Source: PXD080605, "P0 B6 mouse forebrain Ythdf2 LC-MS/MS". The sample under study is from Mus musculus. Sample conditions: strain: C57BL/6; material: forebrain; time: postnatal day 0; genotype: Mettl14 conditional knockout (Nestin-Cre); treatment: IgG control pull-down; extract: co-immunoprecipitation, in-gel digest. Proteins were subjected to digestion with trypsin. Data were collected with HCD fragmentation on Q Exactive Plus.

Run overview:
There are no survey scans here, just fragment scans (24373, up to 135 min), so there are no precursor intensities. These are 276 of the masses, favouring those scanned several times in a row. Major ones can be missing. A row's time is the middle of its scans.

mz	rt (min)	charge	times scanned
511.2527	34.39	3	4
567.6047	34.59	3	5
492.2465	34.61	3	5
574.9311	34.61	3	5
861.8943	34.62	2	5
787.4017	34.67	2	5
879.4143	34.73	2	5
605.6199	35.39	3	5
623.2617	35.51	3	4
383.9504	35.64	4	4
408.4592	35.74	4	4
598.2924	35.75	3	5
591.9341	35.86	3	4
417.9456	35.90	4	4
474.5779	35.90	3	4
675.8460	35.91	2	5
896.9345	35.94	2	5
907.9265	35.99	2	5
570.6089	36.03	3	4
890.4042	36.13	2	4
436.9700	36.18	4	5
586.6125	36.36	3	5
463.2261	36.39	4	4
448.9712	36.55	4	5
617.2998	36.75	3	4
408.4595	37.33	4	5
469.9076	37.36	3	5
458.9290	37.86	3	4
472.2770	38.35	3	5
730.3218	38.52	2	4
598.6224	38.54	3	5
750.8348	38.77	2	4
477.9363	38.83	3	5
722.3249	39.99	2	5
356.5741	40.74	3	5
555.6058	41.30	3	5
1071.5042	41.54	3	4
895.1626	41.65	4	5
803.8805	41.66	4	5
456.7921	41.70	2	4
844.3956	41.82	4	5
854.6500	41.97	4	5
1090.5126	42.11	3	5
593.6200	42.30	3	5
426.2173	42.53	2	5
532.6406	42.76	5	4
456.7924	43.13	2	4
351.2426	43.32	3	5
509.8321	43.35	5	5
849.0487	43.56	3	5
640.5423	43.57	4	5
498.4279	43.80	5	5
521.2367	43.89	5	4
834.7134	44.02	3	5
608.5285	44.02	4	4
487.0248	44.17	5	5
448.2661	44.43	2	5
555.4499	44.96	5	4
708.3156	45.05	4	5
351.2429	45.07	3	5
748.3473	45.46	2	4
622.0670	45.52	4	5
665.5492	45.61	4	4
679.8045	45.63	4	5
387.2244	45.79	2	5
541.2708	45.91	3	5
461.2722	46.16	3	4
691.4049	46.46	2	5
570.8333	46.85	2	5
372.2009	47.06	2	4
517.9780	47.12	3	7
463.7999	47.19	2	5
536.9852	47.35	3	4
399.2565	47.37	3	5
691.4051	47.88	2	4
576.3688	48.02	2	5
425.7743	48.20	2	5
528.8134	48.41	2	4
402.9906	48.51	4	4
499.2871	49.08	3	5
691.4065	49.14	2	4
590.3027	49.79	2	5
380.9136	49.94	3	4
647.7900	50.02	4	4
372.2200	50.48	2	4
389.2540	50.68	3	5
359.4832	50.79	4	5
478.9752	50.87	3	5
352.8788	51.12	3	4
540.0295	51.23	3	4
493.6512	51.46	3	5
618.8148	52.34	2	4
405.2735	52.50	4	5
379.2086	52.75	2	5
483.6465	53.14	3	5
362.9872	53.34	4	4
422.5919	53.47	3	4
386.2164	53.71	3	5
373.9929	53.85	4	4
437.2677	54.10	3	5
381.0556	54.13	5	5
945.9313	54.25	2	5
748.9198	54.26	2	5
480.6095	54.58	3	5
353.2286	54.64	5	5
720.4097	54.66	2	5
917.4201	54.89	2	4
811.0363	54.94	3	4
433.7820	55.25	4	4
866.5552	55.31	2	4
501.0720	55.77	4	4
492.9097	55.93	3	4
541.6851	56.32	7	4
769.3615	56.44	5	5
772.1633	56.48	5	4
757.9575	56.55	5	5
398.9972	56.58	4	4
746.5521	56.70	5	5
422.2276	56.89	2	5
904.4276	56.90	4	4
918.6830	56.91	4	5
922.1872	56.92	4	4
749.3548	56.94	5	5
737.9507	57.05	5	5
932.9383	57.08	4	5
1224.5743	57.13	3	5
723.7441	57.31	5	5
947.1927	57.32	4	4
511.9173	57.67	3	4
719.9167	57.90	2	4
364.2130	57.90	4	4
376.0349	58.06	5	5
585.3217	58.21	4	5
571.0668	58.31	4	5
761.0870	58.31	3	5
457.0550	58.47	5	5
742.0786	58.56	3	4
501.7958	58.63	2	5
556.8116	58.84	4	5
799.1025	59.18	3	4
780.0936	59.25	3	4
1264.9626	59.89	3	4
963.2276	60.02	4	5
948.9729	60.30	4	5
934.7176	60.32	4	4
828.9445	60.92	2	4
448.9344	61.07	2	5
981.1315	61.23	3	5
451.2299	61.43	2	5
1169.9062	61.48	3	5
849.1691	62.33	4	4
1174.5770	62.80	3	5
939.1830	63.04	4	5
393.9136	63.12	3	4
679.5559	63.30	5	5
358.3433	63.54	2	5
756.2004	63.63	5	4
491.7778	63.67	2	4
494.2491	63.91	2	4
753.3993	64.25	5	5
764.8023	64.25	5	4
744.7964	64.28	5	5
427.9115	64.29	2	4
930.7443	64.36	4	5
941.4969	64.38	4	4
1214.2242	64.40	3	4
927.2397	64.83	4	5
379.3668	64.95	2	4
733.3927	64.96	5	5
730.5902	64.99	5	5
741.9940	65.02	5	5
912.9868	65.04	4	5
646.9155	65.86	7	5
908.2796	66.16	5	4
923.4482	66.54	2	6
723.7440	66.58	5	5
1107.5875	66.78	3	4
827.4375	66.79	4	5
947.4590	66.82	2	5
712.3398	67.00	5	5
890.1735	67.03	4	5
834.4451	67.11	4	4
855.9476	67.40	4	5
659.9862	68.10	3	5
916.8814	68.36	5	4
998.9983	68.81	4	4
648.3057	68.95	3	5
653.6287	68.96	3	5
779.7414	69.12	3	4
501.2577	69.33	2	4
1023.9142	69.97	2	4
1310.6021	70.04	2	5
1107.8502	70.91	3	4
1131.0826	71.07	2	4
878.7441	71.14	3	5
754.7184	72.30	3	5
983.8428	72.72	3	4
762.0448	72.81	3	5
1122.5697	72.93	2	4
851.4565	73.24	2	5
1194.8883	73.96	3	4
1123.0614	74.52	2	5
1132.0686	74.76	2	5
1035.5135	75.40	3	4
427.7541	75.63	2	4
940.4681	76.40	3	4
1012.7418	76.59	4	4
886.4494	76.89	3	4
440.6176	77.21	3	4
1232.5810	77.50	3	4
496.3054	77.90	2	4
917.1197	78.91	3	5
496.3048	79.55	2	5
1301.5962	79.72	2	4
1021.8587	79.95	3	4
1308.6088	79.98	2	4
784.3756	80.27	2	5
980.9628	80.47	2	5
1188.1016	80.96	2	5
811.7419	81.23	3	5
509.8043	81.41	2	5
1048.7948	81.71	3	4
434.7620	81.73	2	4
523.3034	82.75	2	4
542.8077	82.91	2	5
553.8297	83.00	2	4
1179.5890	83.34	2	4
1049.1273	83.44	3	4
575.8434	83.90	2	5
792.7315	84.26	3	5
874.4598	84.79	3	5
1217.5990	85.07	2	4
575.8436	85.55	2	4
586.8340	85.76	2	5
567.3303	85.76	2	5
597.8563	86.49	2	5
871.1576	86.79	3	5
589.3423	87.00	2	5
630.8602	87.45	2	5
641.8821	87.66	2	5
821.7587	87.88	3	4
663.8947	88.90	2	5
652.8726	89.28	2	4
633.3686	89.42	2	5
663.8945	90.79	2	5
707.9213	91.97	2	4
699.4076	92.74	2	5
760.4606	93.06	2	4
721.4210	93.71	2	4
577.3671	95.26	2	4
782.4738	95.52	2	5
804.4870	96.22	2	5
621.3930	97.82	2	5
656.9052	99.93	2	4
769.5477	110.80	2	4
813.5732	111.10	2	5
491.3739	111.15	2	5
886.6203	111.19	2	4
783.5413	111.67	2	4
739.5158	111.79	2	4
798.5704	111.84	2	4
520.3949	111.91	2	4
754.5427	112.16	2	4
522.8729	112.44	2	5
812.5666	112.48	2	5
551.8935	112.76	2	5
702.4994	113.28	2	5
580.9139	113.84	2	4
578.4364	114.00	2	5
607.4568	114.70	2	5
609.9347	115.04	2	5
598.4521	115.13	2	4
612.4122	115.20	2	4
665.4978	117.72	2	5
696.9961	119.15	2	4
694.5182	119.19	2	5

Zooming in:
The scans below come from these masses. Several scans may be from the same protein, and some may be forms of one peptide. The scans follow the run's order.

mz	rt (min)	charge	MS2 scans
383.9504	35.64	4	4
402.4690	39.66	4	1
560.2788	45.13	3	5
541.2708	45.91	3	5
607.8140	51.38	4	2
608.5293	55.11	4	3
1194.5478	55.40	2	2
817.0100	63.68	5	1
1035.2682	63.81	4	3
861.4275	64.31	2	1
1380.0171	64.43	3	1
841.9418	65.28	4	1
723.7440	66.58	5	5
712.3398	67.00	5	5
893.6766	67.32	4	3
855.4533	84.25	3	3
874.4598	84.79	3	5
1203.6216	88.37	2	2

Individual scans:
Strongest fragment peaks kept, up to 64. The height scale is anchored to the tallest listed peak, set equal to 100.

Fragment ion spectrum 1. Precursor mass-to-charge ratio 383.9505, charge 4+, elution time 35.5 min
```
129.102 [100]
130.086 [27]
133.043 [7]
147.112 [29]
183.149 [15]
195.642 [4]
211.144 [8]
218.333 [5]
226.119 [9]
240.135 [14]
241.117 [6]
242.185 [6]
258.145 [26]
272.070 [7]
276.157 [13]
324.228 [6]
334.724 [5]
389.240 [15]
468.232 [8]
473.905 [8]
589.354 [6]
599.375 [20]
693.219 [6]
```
Fragment matches:
147.112: y1+ +K
276.157: y2+ +E
389.240: y3+ +L
258.145: b2+ +KE
129.102: y1-H2O+
130.086: y1-NH3+
240.135: b2-H2O+
241.117: b2-NH3+
Candidate peptides:
  KEETLREEELEK	probable, 90%
  LKEC(+57.02)C(+57.02)DKPLLEK	unlikely, 5%
Different peptides fit this precursor.

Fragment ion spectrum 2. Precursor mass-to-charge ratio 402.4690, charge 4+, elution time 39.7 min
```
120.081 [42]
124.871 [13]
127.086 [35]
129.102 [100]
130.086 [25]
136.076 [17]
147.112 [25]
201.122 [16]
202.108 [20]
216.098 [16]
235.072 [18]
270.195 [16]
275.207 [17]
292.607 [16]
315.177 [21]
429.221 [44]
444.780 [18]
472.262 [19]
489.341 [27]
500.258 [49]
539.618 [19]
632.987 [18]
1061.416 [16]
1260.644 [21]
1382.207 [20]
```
Fragment matches:
147.112: y1+ +K
275.207: y2+ +K
489.341: y4+ +TI
315.177: b2+ +(+57.02)-RT
429.221: b3+ +N
500.258: b4+ +A
129.102: y1-H2O+
130.086: y1-NH3+
472.262: a4+
120.081: imm. F
Candidate peptides:
  (+57.02)-RTNAENEFVTIKK	likely, 75%

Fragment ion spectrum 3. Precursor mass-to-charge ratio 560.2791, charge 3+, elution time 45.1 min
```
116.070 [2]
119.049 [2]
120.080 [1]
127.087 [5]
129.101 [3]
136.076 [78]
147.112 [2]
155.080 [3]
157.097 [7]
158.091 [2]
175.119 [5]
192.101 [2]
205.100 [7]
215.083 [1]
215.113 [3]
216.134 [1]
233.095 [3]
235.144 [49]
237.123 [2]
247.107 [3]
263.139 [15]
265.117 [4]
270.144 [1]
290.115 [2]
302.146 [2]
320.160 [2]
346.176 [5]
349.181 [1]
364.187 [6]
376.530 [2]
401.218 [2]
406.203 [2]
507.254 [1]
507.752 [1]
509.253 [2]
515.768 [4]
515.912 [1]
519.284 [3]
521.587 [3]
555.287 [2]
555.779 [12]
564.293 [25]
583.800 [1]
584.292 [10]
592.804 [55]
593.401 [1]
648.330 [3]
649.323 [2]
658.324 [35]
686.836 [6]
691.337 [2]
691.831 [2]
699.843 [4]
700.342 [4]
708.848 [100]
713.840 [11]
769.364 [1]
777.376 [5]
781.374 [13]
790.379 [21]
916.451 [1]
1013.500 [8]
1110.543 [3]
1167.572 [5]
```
Fragment matches:
175.119: y1+ +R
349.181: y3+ +SS
648.330: y5+ +E(+57.02)L
777.376: y6+ +E
515.768: y8++ +PR
564.293: y9++ +P
592.804: y10++ +G
658.324: y11++ +M
708.848: y12++ +T
790.379: y13++ +Y
263.139: b2+ +VY
364.187: b3+ +T
158.091: y1-NH3+
916.451: y7-NH3+
1110.543: y9-NH3+
555.287: y9-H2O++
555.779: y9-NH3++
1167.572: y10-NH3+
583.800: y10-H2O++
584.292: y10-NH3++
649.323: y11-H2O++
699.843: y12-H2O++
781.374: y13-H2O++
346.176: b3-H2O+
700.342: b12-H2O++
235.144: a2+
127.087: internal-GP-CO
155.080: internal-GP
205.100: internal-TM-CO
215.083: internal-TM-H2O
233.095: internal-TM
237.123: internal-YT-CO
247.107: internal-YT-H2O
265.117: internal-YT
290.115: internal-TMG
136.076: imm. Y
Candidate peptides:
  VYTMGPPREE(+57.02)LSSR	unlikely, 20%
  VYTMGPPRE(+57.02)ELSSR	unlikely, 10%
The peaks do not settle the modification site.

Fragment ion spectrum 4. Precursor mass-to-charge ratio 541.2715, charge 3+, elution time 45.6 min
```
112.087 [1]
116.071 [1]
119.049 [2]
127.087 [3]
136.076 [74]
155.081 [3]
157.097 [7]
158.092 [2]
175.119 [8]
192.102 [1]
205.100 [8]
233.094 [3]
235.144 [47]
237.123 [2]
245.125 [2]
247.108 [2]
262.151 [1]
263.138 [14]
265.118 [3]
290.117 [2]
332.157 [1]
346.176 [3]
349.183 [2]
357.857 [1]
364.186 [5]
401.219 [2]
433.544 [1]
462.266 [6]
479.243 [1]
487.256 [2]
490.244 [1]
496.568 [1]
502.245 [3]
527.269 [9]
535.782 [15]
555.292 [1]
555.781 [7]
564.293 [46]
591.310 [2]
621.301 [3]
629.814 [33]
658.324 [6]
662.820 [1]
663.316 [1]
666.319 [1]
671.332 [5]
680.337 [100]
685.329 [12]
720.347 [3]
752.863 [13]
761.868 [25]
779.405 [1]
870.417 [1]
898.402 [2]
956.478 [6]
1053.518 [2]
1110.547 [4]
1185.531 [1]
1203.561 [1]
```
Fragment matches:
175.119: y1+ +R
262.151: y2+ +S
349.183: y3+ +S
462.266: y4+ +L
591.310: y5+ +E
720.347: y6+ +E
487.256: y8++ +PR
535.782: y9++ +P
564.293: y10++ +G
629.814: y11++ +M
680.337: y12++ +T
761.868: y13++ +Y
263.138: b2+ +VY
364.186: b3+ +T
158.092: y1-NH3+
332.157: y3-NH3+
956.478: y8-NH3+
527.269: y9-NH3++
1110.547: y10-NH3+
555.292: y10-H2O++
555.781: y10-NH3++
621.301: y11-NH3++
671.332: y12-H2O++
752.863: y13-H2O++
346.176: b3-H2O+
235.144: a2+
127.087: internal-GP-CO
155.081: internal-GP
205.100: internal-TM-CO
233.094: internal-TM
237.123: internal-YT-CO
247.108: internal-YT-H2O
265.118: internal-YT
290.117: internal-TMG
112.087: imm. R-NH3
136.076: imm. Y
Candidate peptides:
  VYTMGPPREELSSR	confident, 99%

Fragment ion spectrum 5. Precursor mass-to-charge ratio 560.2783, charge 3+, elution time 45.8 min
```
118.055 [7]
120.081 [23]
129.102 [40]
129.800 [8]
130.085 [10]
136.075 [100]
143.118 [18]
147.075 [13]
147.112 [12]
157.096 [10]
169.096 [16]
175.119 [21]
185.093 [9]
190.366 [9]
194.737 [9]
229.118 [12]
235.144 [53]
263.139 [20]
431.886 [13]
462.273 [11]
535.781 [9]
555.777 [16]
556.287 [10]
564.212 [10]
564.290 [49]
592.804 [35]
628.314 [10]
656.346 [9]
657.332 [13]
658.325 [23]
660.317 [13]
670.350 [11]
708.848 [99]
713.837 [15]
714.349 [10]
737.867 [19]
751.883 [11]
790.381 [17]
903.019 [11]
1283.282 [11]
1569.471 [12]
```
Fragment matches:
175.119: y1+ +R
564.290: y9++
592.804: y10++ +G
658.325: y11++ +M
708.848: y12++ +T
790.381: y13++ +Y
263.139: b2+ +VY
555.777: y9-NH3++
235.144: a2+
136.075: imm. Y
Candidate peptides:
  VYTMGPPRE(+57.02)ELSSR	unlikely, 30%
  VYTMGPPREE(+57.02)LSSR	unlikely, 30%
  VYTM(+57.02)GPPREELSSR	unlikely, 10%
The peaks do not settle the modification site.

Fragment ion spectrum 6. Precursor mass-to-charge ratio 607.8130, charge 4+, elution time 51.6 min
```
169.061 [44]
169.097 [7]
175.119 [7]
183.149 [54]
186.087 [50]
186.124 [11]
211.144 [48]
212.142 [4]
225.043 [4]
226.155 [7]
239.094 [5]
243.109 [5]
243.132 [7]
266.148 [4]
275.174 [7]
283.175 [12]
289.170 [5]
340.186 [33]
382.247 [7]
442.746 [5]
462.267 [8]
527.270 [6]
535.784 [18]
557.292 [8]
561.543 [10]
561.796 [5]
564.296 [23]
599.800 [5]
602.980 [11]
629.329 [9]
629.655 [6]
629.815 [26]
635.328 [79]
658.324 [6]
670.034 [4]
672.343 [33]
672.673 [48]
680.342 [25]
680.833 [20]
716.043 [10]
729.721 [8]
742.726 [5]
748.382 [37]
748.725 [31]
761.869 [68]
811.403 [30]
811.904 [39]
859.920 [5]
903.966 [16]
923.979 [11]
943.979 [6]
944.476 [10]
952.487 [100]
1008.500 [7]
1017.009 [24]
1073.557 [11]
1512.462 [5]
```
Compared with scan 4, the neutral mass is about 806.43 Da heavier. Shared peaks include that scan's y1+, y4+, y9++, y10++, y11++, y12++ and y13++.
Fragment matches:
175.119: y1+ +R
462.267: y4+ +LSS
535.784: y9++
564.296: y10++ +G
629.815: y11++ +M
680.342: y12++ +T
761.869: y13++ +Y
811.403: y14++ +V
903.966: y15++ +K(+57.02)
602.980: y15+++
952.487: y16++ +P
635.328: y16+++
1017.009: y17++ +E
1073.557: y18++ +L
716.043: y18+++
748.382: y19+++ +P
561.543: y19++++
186.087: b2+ +GQ
527.270: y9-NH3++
943.979: y16-NH3++
1008.500: y17-NH3++
169.061: b2-NH3+
183.149: internal-PL-CO
211.144: internal-PL
243.132: internal-LE
283.175: internal-PK(+57.02)
340.186: internal-PLE
382.247: internal-PK(+57.02)V
561.796: y19++++ 13C
811.904: y14++ 13C
944.476: y16-NH3++ 13C
Candidate peptides:
  GQPLEPK(+57.02)VYTMGPPREELSSR	likely, 80%
  GQPLE(+57.02)PKVYTMGPPREELSSR	unlikely, 10%
The peaks do not settle the modification site.

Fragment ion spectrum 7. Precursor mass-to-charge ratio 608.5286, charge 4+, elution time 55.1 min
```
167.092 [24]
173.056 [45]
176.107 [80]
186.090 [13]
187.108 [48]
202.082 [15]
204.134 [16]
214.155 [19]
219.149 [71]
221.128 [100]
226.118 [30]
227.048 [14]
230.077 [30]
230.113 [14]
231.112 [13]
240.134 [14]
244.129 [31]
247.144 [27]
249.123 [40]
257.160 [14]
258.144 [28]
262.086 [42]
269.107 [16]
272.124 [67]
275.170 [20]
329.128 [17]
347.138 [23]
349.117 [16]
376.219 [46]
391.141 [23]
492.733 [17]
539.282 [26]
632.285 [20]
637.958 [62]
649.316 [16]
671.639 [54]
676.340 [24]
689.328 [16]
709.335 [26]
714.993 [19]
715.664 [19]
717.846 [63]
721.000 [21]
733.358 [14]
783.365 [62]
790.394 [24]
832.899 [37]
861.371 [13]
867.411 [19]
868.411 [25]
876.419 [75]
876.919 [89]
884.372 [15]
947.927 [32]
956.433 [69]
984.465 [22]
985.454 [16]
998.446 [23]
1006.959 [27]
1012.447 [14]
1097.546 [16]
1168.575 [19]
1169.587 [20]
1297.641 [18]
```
Fragment matches:
275.170: y2+ +QK
376.219: y3+ +T
539.282: y4+ +Y
676.340: y5+ +H
226.118: y5+++
984.465: y7+ +H(+57.02)N
492.733: y7++
1097.546: y8+ +L
1168.575: y9+ +A
1297.641: y10+ +E
649.316: y10++
717.846: y11++ +H
783.365: y12++ +M
832.899: y13++ +V
876.419: y14++ +S
956.433: y15++ +C(+57.02)
637.958: y15+++
1006.959: y16++ +T
671.639: y16+++
173.056: b2+ +GD
272.124: b3+ +V
257.160: y2-H2O+
258.144: y2-NH3+
709.335: y11-NH3++
867.411: y14-H2O++
947.927: y15-NH3++
998.446: y16-NH3++
244.129: a3+
187.108: internal-SV
219.149: internal-VF-CO
221.128: internal-FT-CO
230.113: internal-TQ
231.112: internal-FT-H2O
247.144: internal-VF
249.123: internal-FT
262.086: internal-TC(+57.02)
269.107: internal-MH
329.128: internal-C(+57.02)SV-H2O
347.138: internal-C(+57.02)SV
349.117: internal-TC(+57.02)S
876.919: y14++ 13C
1169.587: y9+ 13C
Candidate peptides:
  GDVFTC(+57.02)SVMHEALH(+57.02)NHYTQK	likely, 65%
  GDVFTC(+57.02)SVMHEALHNH(+57.02)YTQK	unlikely, 10%
The peaks do not settle the modification site.

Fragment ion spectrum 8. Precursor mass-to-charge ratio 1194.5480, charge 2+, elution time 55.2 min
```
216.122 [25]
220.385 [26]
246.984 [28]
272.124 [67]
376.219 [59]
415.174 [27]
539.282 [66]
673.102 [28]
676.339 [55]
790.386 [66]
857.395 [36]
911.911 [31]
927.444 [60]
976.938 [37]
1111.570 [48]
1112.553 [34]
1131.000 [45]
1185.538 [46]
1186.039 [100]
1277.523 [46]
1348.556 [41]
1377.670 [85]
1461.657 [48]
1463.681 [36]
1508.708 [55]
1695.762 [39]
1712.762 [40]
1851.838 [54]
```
Fragment matches:
376.219: y3+ +TQK
539.282: y4+ +Y
676.339: y5+ +H
790.386: y6+ +N
927.444: y7+ +H
1111.570: y9+ +AL
1377.670: y11+ +HE
1508.708: y12+ +M
272.124: b3+ +GDV
1277.523: b11+
1348.556: b12+ +A
1461.657: b13+ +L
1712.762: b15+ +HN
1851.838: y15-NH3+
976.938: y16-NH3++
1185.538: parent-H2O++
1186.039: parent-NH3++
415.174: internal-NHY
Candidate peptides:
  GDVFTC(+71.04)SVMHEALHNHYTQK	likely, 70%

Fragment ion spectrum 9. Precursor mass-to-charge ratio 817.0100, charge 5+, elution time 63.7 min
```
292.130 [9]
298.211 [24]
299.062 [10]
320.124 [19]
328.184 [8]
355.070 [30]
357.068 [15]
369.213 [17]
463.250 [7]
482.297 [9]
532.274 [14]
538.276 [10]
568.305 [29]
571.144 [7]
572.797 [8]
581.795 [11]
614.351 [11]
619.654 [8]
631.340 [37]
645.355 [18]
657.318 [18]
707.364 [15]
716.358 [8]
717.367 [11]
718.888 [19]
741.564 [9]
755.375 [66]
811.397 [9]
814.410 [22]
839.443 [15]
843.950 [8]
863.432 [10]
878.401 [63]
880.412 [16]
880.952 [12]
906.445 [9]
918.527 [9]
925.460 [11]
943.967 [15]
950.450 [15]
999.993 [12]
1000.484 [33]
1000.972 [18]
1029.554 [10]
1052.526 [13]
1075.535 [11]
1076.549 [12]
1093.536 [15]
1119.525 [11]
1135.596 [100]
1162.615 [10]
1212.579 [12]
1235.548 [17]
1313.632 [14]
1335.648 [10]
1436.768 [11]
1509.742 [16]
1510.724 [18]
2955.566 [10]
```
Fragment matches:
463.250: y4+
631.340: y6+ +PA
839.443: y8+ +AH
1212.579: y11+ +C(+57.02)NV
1313.632: y12+ +T
657.318: y12++
1509.742: y14+ +PV
755.375: y14++
906.445: y17++ +SSQ
1000.484: y19++ +TS
1093.536: y21++ +SV
532.274: b5+
1135.596: b22++
Candidate peptides:
  TFPSVRQSSGLYSLSSVVSVTSSSQPVTC(+57.02)NVAHPATNTK	probable, 90%

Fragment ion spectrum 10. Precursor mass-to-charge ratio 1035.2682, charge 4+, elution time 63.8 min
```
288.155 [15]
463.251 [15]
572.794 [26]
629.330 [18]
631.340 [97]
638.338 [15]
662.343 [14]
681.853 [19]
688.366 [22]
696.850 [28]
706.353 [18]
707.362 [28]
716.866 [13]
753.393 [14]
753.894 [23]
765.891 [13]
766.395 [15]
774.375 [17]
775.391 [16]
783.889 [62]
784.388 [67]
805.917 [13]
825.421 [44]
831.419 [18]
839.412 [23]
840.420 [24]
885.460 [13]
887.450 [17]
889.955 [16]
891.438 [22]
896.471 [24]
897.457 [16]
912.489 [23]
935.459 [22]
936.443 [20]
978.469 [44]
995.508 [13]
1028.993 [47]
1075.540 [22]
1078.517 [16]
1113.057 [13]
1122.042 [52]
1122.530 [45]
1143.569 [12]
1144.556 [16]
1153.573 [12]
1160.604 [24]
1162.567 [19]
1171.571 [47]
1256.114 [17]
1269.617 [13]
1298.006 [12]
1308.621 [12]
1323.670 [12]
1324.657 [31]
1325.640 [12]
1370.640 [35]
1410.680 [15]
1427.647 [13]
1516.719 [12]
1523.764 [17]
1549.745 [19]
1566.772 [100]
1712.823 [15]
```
Relative to scan 9, the neutral mass is about 57.03 Da heavier. Shared peaks include that scan's y4+ and y6+. Shifted by that mass, divided by the ion's charge: that scan's y8+ to 896.471, y11+ to 1269.617, y12+ to 1370.640, y14+ to 1566.772, y14++ to 783.889.
Fragment matches:
463.251: y4+
631.340: y6+ +PA
825.421: y7+ +H(+57.02)
896.471: y8+ +A
995.508: y9+ +V
1269.617: y11+ +C(+57.02)N
1370.640: y12+ +T
1566.772: y14+ +PV
783.889: y14++
891.438: y16++ +SQ
978.469: y18++ +SS
1028.993: y19++ +T
1078.517: y20++ +V
1122.042: y21++ +S
1171.571: y22++ +V
688.366: b6+
1160.604: b11+
1323.670: b12+ +Y
662.343: b12++
1410.680: b13+ +S
1523.764: b14+ +L
805.917: b15++ +S
1549.745: y14-NH3+
839.412: y15-NH3++
1162.567: y22-H2O++
1256.114: y24-NH3++
885.460: b8-H2O+
1143.569: b11-NH3+
696.850: b13-H2O++
753.393: b14-H2O++
753.894: b14-NH3++
840.420: b16-H2O++
889.955: b17-H2O++
288.155: internal-SLS
784.388: y14++ 13C
Candidate peptides:
  TFPSVRQSSGLYSLSSVVSVTSSSQPVTC(+57.02)NVAH(+57.02)PATNTK	probable, 90%

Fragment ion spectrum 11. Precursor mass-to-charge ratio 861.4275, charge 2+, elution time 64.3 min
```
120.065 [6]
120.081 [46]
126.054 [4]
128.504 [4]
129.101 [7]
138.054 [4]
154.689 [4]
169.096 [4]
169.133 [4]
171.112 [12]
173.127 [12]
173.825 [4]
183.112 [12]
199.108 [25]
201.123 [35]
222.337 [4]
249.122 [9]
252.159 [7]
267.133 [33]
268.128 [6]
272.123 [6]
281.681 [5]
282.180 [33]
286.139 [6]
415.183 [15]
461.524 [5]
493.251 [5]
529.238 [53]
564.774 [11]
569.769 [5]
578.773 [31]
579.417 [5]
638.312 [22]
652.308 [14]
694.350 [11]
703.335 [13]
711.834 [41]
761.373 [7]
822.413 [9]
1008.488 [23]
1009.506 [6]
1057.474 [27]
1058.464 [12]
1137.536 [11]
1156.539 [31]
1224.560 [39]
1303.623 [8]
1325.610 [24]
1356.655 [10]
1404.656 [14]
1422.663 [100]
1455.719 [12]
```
Fragment matches:
120.065: y1+ +T
267.133: y2+ +F
694.350: y6+
822.413: y7+ +Q
1008.488: y8+ +W
1137.536: y9+ +E
1224.560: y10+ +S
1325.610: y11+ +T
1422.663: y12+ +P
711.834: y12++
761.373: y13++ +V
201.123: b2+ +LS
1356.655: b12+
1455.719: b13+ +V
249.122: y2-H2O+
1404.656: y12-H2O+
183.112: b2-H2O+
282.180: b3-H2O+
173.127: a2+
171.112: internal-PT-CO
199.108: internal-PT
268.128: internal-PTS-H2O
272.123: internal-GDV
286.139: internal-PTS
415.183: internal-PTSE
120.081: imm. F
Candidate peptides:
  LSVPTSEWQRGDVFT	confident, 99%

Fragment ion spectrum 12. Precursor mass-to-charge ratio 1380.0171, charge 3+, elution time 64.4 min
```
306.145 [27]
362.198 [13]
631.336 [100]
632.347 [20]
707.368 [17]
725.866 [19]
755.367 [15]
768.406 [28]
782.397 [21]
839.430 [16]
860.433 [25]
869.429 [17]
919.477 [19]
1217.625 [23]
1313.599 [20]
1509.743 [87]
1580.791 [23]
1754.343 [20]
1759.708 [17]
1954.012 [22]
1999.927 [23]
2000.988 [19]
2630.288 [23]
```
Fragment matches:
362.198: y3+ +NTK
631.336: y6+ +PAT
768.406: y7+ +H
839.430: y8+ +A
1313.599: y12+
1509.743: y14+ +PV
755.367: y14++
1999.927: y19+
306.145: b2+ +(+57.02)-TF
1217.625: b11+
1580.791: b14+ +YSL
1754.343: b33++
725.866: b13-NH3++
782.397: b14-NH3++
869.429: b16-NH3++
Candidate peptides:
  (+57.02)-TFPSVRQSSGLYSLSSVVSVTSSSQPVTC(+57.02)NVAHPATNTK	unlikely, 30%

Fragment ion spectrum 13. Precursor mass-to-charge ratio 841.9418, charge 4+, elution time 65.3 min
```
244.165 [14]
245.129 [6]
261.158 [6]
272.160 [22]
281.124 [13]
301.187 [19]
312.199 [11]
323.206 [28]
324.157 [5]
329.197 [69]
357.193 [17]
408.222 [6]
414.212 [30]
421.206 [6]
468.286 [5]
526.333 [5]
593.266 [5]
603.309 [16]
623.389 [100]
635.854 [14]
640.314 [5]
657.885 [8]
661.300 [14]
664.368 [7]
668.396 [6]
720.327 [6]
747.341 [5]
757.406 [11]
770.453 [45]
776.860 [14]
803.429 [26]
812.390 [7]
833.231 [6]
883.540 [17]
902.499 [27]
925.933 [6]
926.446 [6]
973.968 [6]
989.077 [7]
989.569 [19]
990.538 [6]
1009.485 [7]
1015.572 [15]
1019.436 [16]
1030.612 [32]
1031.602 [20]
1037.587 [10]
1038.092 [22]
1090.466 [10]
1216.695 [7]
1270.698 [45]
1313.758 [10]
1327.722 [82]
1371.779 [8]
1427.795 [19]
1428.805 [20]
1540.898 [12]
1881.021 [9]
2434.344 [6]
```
Fragment matches:
244.165: y2+ +PK
1031.602: y8+
657.885: y11++ +PSV
1371.779: y12+ +G
1428.805: y13+ +G
989.569: y18++
1038.092: y19++ +P
272.160: b3+ +TVA
Candidate peptides:
  TVAPSTC(+57.02)SKPTC(+57.02)PPPELLGGPSVFIFPPK(+58.01)PK	unlikely, 35%

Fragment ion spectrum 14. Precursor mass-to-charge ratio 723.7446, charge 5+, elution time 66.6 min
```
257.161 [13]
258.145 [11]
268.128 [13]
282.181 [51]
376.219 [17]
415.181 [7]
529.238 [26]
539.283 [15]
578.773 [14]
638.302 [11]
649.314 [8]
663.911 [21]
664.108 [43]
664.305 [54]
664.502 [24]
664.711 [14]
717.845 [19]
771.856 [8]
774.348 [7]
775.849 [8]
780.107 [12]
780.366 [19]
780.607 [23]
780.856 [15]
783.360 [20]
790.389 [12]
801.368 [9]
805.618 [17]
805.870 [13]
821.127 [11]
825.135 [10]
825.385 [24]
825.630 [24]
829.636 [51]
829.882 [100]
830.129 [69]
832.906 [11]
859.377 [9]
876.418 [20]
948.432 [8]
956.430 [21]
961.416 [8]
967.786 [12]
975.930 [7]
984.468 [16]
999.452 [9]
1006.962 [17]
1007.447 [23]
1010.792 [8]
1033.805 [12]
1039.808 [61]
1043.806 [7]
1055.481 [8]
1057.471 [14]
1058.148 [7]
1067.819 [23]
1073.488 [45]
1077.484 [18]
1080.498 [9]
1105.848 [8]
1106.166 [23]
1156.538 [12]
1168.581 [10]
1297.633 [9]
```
Fragment matches:
376.219: y3+ +TQK
539.283: y4+ +Y
790.389: y6+ +NH
984.468: y7+ +H(+57.02)
1168.581: y9+ +AL
1297.633: y10+ +E
649.314: y10++
717.845: y11++ +H
783.360: y12++ +M
832.906: y13++ +V
876.418: y14++ +S
956.430: y15++ +C(+57.02)
1006.962: y16++ +T
1080.498: y17++ +F
967.786: y23+++
1010.792: y24+++ +E
1039.808: y25+++ +S
1073.488: y26+++ +T
1105.848: y27+++ +P
663.911: y27^5
257.161: y2-H2O+
258.145: y2-NH3+
774.348: y12-H2O++
282.181: b3-H2O+
415.181: internal-PTSE
664.108: y27^5 13C
664.305: y27^5 13C2
664.502: y27^5 13C3
Candidate peptides:
  LSVPTSEWQRGDVFTC(+57.02)SVMHEALH(+57.02)NHYTQK	likely, 80%
  LSVPTSEWQRGDVFTC(+57.02)SVMHEALHNH(+57.02)YTQK	unlikely, 10%
The peaks do not settle the modification site.

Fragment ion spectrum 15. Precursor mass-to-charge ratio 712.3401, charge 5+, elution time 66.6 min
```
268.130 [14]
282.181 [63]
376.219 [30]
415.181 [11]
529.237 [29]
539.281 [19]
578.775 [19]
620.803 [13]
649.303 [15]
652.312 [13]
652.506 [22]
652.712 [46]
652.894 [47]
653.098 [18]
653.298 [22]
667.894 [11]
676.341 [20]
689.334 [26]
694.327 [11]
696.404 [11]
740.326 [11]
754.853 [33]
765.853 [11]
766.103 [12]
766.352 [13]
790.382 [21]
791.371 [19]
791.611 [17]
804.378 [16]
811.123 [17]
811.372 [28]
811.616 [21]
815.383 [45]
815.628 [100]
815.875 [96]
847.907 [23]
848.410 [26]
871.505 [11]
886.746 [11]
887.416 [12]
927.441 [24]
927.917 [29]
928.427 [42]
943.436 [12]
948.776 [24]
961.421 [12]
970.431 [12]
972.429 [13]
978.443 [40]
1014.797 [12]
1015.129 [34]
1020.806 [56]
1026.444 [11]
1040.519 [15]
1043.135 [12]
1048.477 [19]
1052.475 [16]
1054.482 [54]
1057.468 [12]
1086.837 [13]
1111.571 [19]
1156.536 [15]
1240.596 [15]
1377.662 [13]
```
Fragment matches:
376.219: y3+ +TQK
539.281: y4+ +Y
676.341: y5+ +H
790.382: y6+ +N
927.441: y7+ +H
1040.519: y8+ +L
1111.571: y9+ +A
1240.596: y10+ +E
620.803: y10++
1377.662: y11+ +H
689.334: y11++
754.853: y12++ +M
804.378: y13++ +V
847.907: y14++ +S
927.917: y15++ +C(+57.02)
978.443: y16++ +T
886.746: y22+++
948.776: y23+++ +W
1020.806: y25+++ +SE
1054.482: y26+++ +T
1086.837: y27+++ +P
282.181: b3-H2O+
415.181: internal-PTSE
848.410: y14++ 13C
928.427: y15++ 13C
Candidate peptides:
  LSVPTSEWQRGDVFTC(+57.02)SVMHEALHNHYTQK	confident, 99%

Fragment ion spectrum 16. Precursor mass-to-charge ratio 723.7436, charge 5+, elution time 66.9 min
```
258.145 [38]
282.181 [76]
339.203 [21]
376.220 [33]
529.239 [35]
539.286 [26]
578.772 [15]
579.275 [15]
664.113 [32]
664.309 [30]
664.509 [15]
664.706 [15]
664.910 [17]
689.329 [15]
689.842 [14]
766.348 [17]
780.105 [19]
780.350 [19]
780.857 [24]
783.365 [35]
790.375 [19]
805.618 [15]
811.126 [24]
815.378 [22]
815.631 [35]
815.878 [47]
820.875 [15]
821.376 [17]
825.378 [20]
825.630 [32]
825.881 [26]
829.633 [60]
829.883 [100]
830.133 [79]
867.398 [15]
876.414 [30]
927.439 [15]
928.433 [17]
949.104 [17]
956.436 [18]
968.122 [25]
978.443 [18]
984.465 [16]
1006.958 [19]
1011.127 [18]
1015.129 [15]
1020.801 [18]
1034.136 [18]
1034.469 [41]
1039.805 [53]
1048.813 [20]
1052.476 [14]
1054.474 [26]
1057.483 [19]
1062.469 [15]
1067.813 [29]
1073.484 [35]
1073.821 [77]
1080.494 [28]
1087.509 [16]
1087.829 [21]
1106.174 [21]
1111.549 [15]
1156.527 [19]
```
Fragment matches:
376.220: y3+ +TQK
539.286: y4+ +Y
790.375: y6+ +NH
927.439: y7+ +H
1111.549: y9+ +AL
689.329: y11++ +HE
783.365: y12++ +M(+57.02)
876.414: y14++ +SV
956.436: y15++ +C(+57.02)
1006.958: y16++ +T
1080.494: y17++ +F
1039.805: y25+++
1073.484: y26+++ +T
258.145: y2-NH3+
867.398: y14-H2O++
282.181: b3-H2O+
1073.821: y26+++ 13C
Candidate peptides:
  LSVPTSEWQRGDVFTC(+57.02)SVM(+57.02)HEALHNHYTQK	unlikely, 15%
  LSVPTSEWQRGDVFTC(+57.02)SVMH(+57.02)EALHNHYTQK	unlikely, 10%
  LSVPTSEWQRGDVFTC(+57.02)SVMHE(+57.02)ALHNHYTQK	unlikely, 10%
The peaks do not settle the modification site.

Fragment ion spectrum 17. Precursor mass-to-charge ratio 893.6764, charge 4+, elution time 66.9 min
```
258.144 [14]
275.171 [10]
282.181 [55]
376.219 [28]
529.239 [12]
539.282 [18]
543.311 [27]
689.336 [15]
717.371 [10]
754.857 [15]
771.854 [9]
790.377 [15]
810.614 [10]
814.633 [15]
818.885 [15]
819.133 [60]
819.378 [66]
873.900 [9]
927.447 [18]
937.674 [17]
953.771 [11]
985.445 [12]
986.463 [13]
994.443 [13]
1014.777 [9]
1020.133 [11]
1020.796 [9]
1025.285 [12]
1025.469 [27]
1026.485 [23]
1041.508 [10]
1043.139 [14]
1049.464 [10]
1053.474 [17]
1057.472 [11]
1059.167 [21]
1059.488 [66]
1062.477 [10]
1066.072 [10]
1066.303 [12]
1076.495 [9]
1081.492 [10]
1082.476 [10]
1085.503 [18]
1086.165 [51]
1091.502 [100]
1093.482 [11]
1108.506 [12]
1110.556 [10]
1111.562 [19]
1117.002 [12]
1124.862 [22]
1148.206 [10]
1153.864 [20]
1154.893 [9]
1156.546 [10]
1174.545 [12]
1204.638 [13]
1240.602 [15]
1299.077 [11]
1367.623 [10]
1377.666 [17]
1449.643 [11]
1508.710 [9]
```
Fragment matches:
275.171: y2+ +QK
376.219: y3+ +T
539.282: y4+ +Y
790.377: y6+ +NH
927.447: y7+ +H
1111.562: y9+ +AL
1240.602: y10+ +E
1377.666: y11+ +H
689.336: y11++
1508.710: y12+ +M
754.857: y12++
985.445: y16++
1025.469: y25+++
1091.502: y27+++ +PT
818.885: y27++++
258.144: y2-NH3+
282.181: b3-H2O+
Candidate peptides:
  LSVPTSEWQRGDVFTC(+71.04)SVMHEALHNHYTQK	unlikely, 35%

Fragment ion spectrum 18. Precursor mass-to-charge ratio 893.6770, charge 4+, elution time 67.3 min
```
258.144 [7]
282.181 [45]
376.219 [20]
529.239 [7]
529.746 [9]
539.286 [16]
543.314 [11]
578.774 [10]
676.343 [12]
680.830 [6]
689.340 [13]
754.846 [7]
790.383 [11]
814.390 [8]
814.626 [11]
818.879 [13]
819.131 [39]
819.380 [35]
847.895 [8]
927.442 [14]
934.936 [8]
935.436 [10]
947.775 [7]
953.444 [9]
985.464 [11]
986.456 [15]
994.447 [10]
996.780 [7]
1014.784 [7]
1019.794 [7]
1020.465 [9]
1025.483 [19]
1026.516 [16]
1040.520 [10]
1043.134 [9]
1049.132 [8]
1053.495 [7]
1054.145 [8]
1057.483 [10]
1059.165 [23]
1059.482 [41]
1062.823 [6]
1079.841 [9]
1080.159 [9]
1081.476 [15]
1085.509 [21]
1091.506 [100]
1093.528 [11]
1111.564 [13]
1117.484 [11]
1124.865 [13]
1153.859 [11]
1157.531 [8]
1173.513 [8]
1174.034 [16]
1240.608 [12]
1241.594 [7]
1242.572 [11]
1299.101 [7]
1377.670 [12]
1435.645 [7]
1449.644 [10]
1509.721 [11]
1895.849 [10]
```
Relative to scan 15, this peptide measures about 14.01 Da heavier. Recurring here: that scan's y7+, y8+, y9+, y10+, y11+, y11++, y12++ and y14++. Moved by the same mass, divided by the ion's charge: scan 15's y15++ to 934.936, y16++ to 985.464, y23+++ to 953.444, y25+++ to 1025.483, y26+++ to 1059.165.
Fragment matches:
376.219: y3+ +TQK
539.286: y4+ +Y
676.343: y5+ +H
790.383: y6+ +N
927.442: y7+ +H
1040.520: y8+ +L
1111.564: y9+ +A
1240.608: y10+ +E
1377.670: y11+ +H
689.340: y11++
754.846: y12++ +M
847.895: y14++ +SV
934.936: y15++ +C(+71.04)
985.464: y16++ +T
953.444: y23+++
1025.483: y25+++ +SE
1059.165: y26+++ +T
1091.506: y27+++ +P
818.879: y27++++
258.144: y2-NH3+
680.830: y11-NH3++
282.181: b3-H2O+
1157.531: b20-H2O++
819.131: y27++++ 13C
819.380: y27++++ 13C2
935.436: y15++ 13C
Candidate peptides:
  LSVPTSEWQRGDVFTC(+71.04)SVMHEALHNHYTQK	probable, 85%

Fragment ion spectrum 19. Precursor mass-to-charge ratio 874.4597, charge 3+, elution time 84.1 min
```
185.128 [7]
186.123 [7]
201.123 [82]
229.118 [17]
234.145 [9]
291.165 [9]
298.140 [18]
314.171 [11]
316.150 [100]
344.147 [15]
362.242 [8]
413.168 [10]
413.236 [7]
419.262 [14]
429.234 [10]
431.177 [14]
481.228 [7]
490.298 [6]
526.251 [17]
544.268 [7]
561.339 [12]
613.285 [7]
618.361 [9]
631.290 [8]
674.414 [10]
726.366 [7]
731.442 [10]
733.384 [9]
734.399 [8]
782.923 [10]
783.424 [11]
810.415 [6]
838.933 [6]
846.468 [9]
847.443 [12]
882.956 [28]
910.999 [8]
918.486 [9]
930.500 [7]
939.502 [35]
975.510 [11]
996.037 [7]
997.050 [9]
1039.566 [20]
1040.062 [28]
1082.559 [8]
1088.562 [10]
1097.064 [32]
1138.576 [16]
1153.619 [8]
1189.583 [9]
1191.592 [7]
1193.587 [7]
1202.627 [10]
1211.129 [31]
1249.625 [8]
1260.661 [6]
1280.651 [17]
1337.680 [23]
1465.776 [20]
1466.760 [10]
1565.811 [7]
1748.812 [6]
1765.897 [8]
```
Fragment matches:
234.145: y2+ +SK
362.242: y3+ +K
490.298: y4+ +Q
561.339: y5+ +A
674.414: y6+ +I
846.468: y7+ +D(+57.02)
975.510: y8+ +E
1138.576: y9+ +Y
1337.680: y11+ +AQ
1465.776: y12+ +K
733.384: y12++
782.923: y13++ +V
847.443: y14++ +E
882.956: y15++ +A
939.502: y16++ +I
996.037: y17++ +I
1039.566: y18++ +S
1097.064: y19++ +D
1153.619: y20++ +L
1211.129: y21++ +D
201.123: b2+ +SL
316.150: b3+ +D
429.234: b4+ +L
544.268: b5+ +D
631.290: b6+ +S
1249.625: y10-NH3+
838.933: y14-NH3++
930.500: y16-H2O++
1088.562: y19-NH3++
1202.627: y21-NH3++
298.140: b3-H2O+
526.251: b5-H2O+
613.285: b6-H2O+
726.366: b7-H2O+
1466.760: b14-NH3+
185.128: internal-IA
229.118: internal-LD
314.171: internal-IAE
344.147: internal-DLD
413.236: internal-IAEV
431.177: internal-DLDS
783.424: y13++ 13C
1040.062: y18++ 13C
Candidate peptides:
  SLDLDSIIAEVKAQYED(+57.02)IAQKSK	possible, 60%
  SLDLDSIIAEVKAQYEDIAQK(+57.02)SK	unlikely, 5%
The peaks do not settle the modification site.

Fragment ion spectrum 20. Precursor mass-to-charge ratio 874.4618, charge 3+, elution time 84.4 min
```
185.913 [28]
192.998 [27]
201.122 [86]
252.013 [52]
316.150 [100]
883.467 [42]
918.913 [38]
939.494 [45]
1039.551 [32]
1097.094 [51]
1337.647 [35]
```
Fragment matches:
1337.647: y11+
939.494: y16++
1039.551: y18++ +SI
1097.094: y19++ +D
201.122: b2+ +SL
316.150: b3+ +D
Candidate peptides:
  SLDLDSIIAEVKAQYE(+57.02)DIAQKSK	unlikely, 15%
  SLDLDSIIAEVKAQYED(+57.02)IAQKSK	unlikely, 10%
  SLDLDSIIAEVKAQYEDIAQK(+57.02)SK	unlikely, 5%
The peaks do not settle the modification site.

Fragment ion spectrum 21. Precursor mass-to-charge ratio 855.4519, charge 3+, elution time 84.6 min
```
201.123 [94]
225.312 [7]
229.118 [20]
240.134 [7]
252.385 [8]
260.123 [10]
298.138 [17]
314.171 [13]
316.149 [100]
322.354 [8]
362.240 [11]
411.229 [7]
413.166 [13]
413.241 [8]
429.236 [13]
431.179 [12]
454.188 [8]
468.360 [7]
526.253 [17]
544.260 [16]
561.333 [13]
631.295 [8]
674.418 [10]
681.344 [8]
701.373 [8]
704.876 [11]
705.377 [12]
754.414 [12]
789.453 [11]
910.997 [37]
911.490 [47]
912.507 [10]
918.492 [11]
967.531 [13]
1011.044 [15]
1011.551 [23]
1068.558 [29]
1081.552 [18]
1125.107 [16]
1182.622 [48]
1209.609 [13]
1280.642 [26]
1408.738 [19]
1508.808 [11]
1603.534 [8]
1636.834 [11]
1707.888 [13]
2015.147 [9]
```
Fragment matches:
362.240: y3+ +KSK
561.333: y5+ +AQ
674.418: y6+ +I
789.453: y7+ +D
918.492: y8+ +E
1081.552: y9+ +Y
1209.609: y10+ +Q
1280.642: y11+ +A
1408.738: y12+ +K
704.876: y12++
754.414: y13++ +V
1636.834: y14+ +E
1707.888: y15+ +A
910.997: y16++ +I
967.531: y17++ +I
1011.044: y18++ +S
1068.558: y19++ +D
1125.107: y20++ +L
1182.622: y21++ +D
201.123: b2+ +SL
316.149: b3+ +D
429.236: b4+ +L
544.260: b5+ +D
631.295: b6+ +S
298.138: b3-H2O+
411.229: b4-H2O+
526.253: b5-H2O+
229.118: internal-LD
314.171: internal-IAE
413.241: internal-IAEV
431.179: internal-DLDS
705.377: y12++ 13C
911.490: y16++ 13C
1011.551: y18++ 13C
Candidate peptides:
  SLDLDSIIAEVKAQYEDIAQKSK	confident, 99%

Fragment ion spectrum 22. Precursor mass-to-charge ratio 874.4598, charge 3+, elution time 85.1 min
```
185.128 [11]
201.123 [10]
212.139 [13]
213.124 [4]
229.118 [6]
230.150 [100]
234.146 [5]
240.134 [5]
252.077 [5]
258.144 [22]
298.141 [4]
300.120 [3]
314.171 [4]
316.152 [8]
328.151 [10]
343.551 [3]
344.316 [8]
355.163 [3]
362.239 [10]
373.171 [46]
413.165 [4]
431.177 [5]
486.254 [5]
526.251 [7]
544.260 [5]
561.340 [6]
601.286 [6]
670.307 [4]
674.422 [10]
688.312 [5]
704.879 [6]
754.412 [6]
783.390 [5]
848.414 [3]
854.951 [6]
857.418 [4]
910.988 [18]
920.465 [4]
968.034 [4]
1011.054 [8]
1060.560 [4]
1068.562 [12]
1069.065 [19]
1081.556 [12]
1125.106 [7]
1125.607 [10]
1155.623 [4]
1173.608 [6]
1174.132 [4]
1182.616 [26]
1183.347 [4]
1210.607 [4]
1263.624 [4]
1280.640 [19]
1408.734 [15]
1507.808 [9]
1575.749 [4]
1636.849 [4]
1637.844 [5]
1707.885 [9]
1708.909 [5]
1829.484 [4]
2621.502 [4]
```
Against scan 21, this peptide measures about 57.02 Da heavier. Shared peaks include that scan's y13++, y14+, y15+, y16++, y18++, y19++, y20++ and y21++. Shifted by that mass: scan 21's b2+ to 258.144, b3+ to 373.171, b4+ to 486.254, b5+ to 601.286, b6+ to 688.312.
Fragment matches:
234.146: y2+ +SK
362.239: y3+ +K
561.340: y5+ +AQ
674.422: y6+ +I
1081.556: y9+ +YED
1280.640: y11+ +AQ
1408.734: y12+ +K
704.879: y12++
1507.808: y13+ +V
754.412: y13++
1636.849: y14+ +E
1707.885: y15+ +A
910.988: y16++ +I
1011.054: y18++ +SI
1068.562: y19++ +D
1125.106: y20++ +L
1182.616: y21++ +D
258.144: b2+ +(+57.02)-SL
373.171: b3+ +D
486.254: b4+ +L
601.286: b5+ +D
688.312: b6+ +S
1263.624: y11-NH3+
1173.608: y21-H2O++
240.134: b2-H2O+
355.163: b3-H2O+
670.307: b6-H2O+
783.390: b7-H2O+
230.150: a2+
185.128: internal-IA
201.123: internal-SI
229.118: internal-LD
298.141: internal-LDS-H2O
314.171: internal-IAE
316.152: internal-LDS
431.177: internal-DLDS
1069.065: y19++ 13C
1125.607: y20++ 13C
1637.844: y14+ 13C
Candidate peptides:
  (+57.02)-SLDLDSIIAEVKAQYEDIAQKSK	likely, 70%

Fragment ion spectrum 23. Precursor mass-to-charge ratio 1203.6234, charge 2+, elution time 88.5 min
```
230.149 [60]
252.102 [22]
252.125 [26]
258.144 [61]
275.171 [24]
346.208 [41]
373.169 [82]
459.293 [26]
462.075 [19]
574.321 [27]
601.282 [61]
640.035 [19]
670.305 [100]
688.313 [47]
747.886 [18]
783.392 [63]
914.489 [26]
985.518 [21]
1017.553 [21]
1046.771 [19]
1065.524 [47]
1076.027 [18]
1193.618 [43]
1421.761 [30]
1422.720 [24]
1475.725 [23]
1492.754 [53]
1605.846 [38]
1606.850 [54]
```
Fragment matches:
275.171: y2+ +QK
346.208: y3+ +A
459.293: y4+ +I
574.321: y5+ +D
1065.524: y9+
1193.618: y10+ +K
1492.754: y13+ +AEV
1605.846: y14+ +I
1017.553: y18++
258.144: b2+ +(+57.02)-SL
373.169: b3+ +D
601.282: b5+ +LD
688.313: b6+ +S
914.489: b8+ +II
985.518: b9+ +A
1475.725: y13-NH3+
670.305: b6-H2O+
783.392: b7-H2O+
230.149: a2+
1606.850: y14+ 13C
Candidate peptides:
  (+57.02)-SLDLDSIIAEVKAQYEDIAQK	likely, 65%
  SLD(+57.02)LDSIIAEVKAQYEDIAQK	unlikely, 5%
The peaks do not settle the modification site.

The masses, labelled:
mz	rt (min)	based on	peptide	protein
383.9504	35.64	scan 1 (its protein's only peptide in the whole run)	KEETLREEELEK	Mrps25 (rests on one peptide)
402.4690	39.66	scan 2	(+57.02)-RTNAENEFVTIKK (uncertain)	KRT1 of Homo sapiens (or a close relative), a contaminant, if the peptide is right
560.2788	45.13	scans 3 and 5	VYTMGPPRE(+57.02)ELSSR (only a guess)	-
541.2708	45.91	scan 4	VYTMGPPREELSSR	-
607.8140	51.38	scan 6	GQPLEPK(+57.02)VYTMGPPREELSSR (site uncertain)	-
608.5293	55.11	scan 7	GDVFTC(+57.02)SVMHEALH(+57.02)NHYTQK (uncertain)	-
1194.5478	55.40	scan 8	GDVFTC(+71.04)SVMHEALHNHYTQK (uncertain)	-
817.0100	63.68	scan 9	TFPSVRQSSGLYSLSSVVSVTSSSQPVTC(+57.02)NVAHPATNTK	-
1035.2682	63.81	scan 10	TFPSVRQSSGLYSLSSVVSVTSSSQPVTC(+57.02)NVAH(+57.02)PATNTK	-
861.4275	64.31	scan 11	LSVPTSEWQRGDVFT	-
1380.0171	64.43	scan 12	(+57.02)-TFPSVRQSSGLYSLSSVVSVTSSSQPVTC(+57.02)NVAHPATNTK (only a guess)	-
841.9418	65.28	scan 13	TVAPSTC(+57.02)SKPTC(+57.02)PPPELLGGPSVFIFPPK(+58.01)PK (only a guess)	-
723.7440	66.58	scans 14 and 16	LSVPTSEWQRGDVFTC(+57.02)SVMHEALH(+57.02)NHYTQK (site uncertain)	-
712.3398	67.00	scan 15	LSVPTSEWQRGDVFTC(+57.02)SVMHEALHNHYTQK	-
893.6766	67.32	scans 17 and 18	LSVPTSEWQRGDVFTC(+71.04)SVMHEALHNHYTQK	-
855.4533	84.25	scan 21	SLDLDSIIAEVKAQYEDIAQKSK	KRT1 of Homo sapiens (or a close relative), a contaminant
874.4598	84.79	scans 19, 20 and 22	(+57.02)-SLDLDSIIAEVKAQYEDIAQKSK (uncertain)	KRT1 of Homo sapiens (or a close relative), a contaminant, if the peptide is right
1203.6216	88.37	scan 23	(+57.02)-SLDLDSIIAEVKAQYEDIAQK (uncertain)	KRT1 of Homo sapiens (or a close relative), a contaminant, if the peptide is right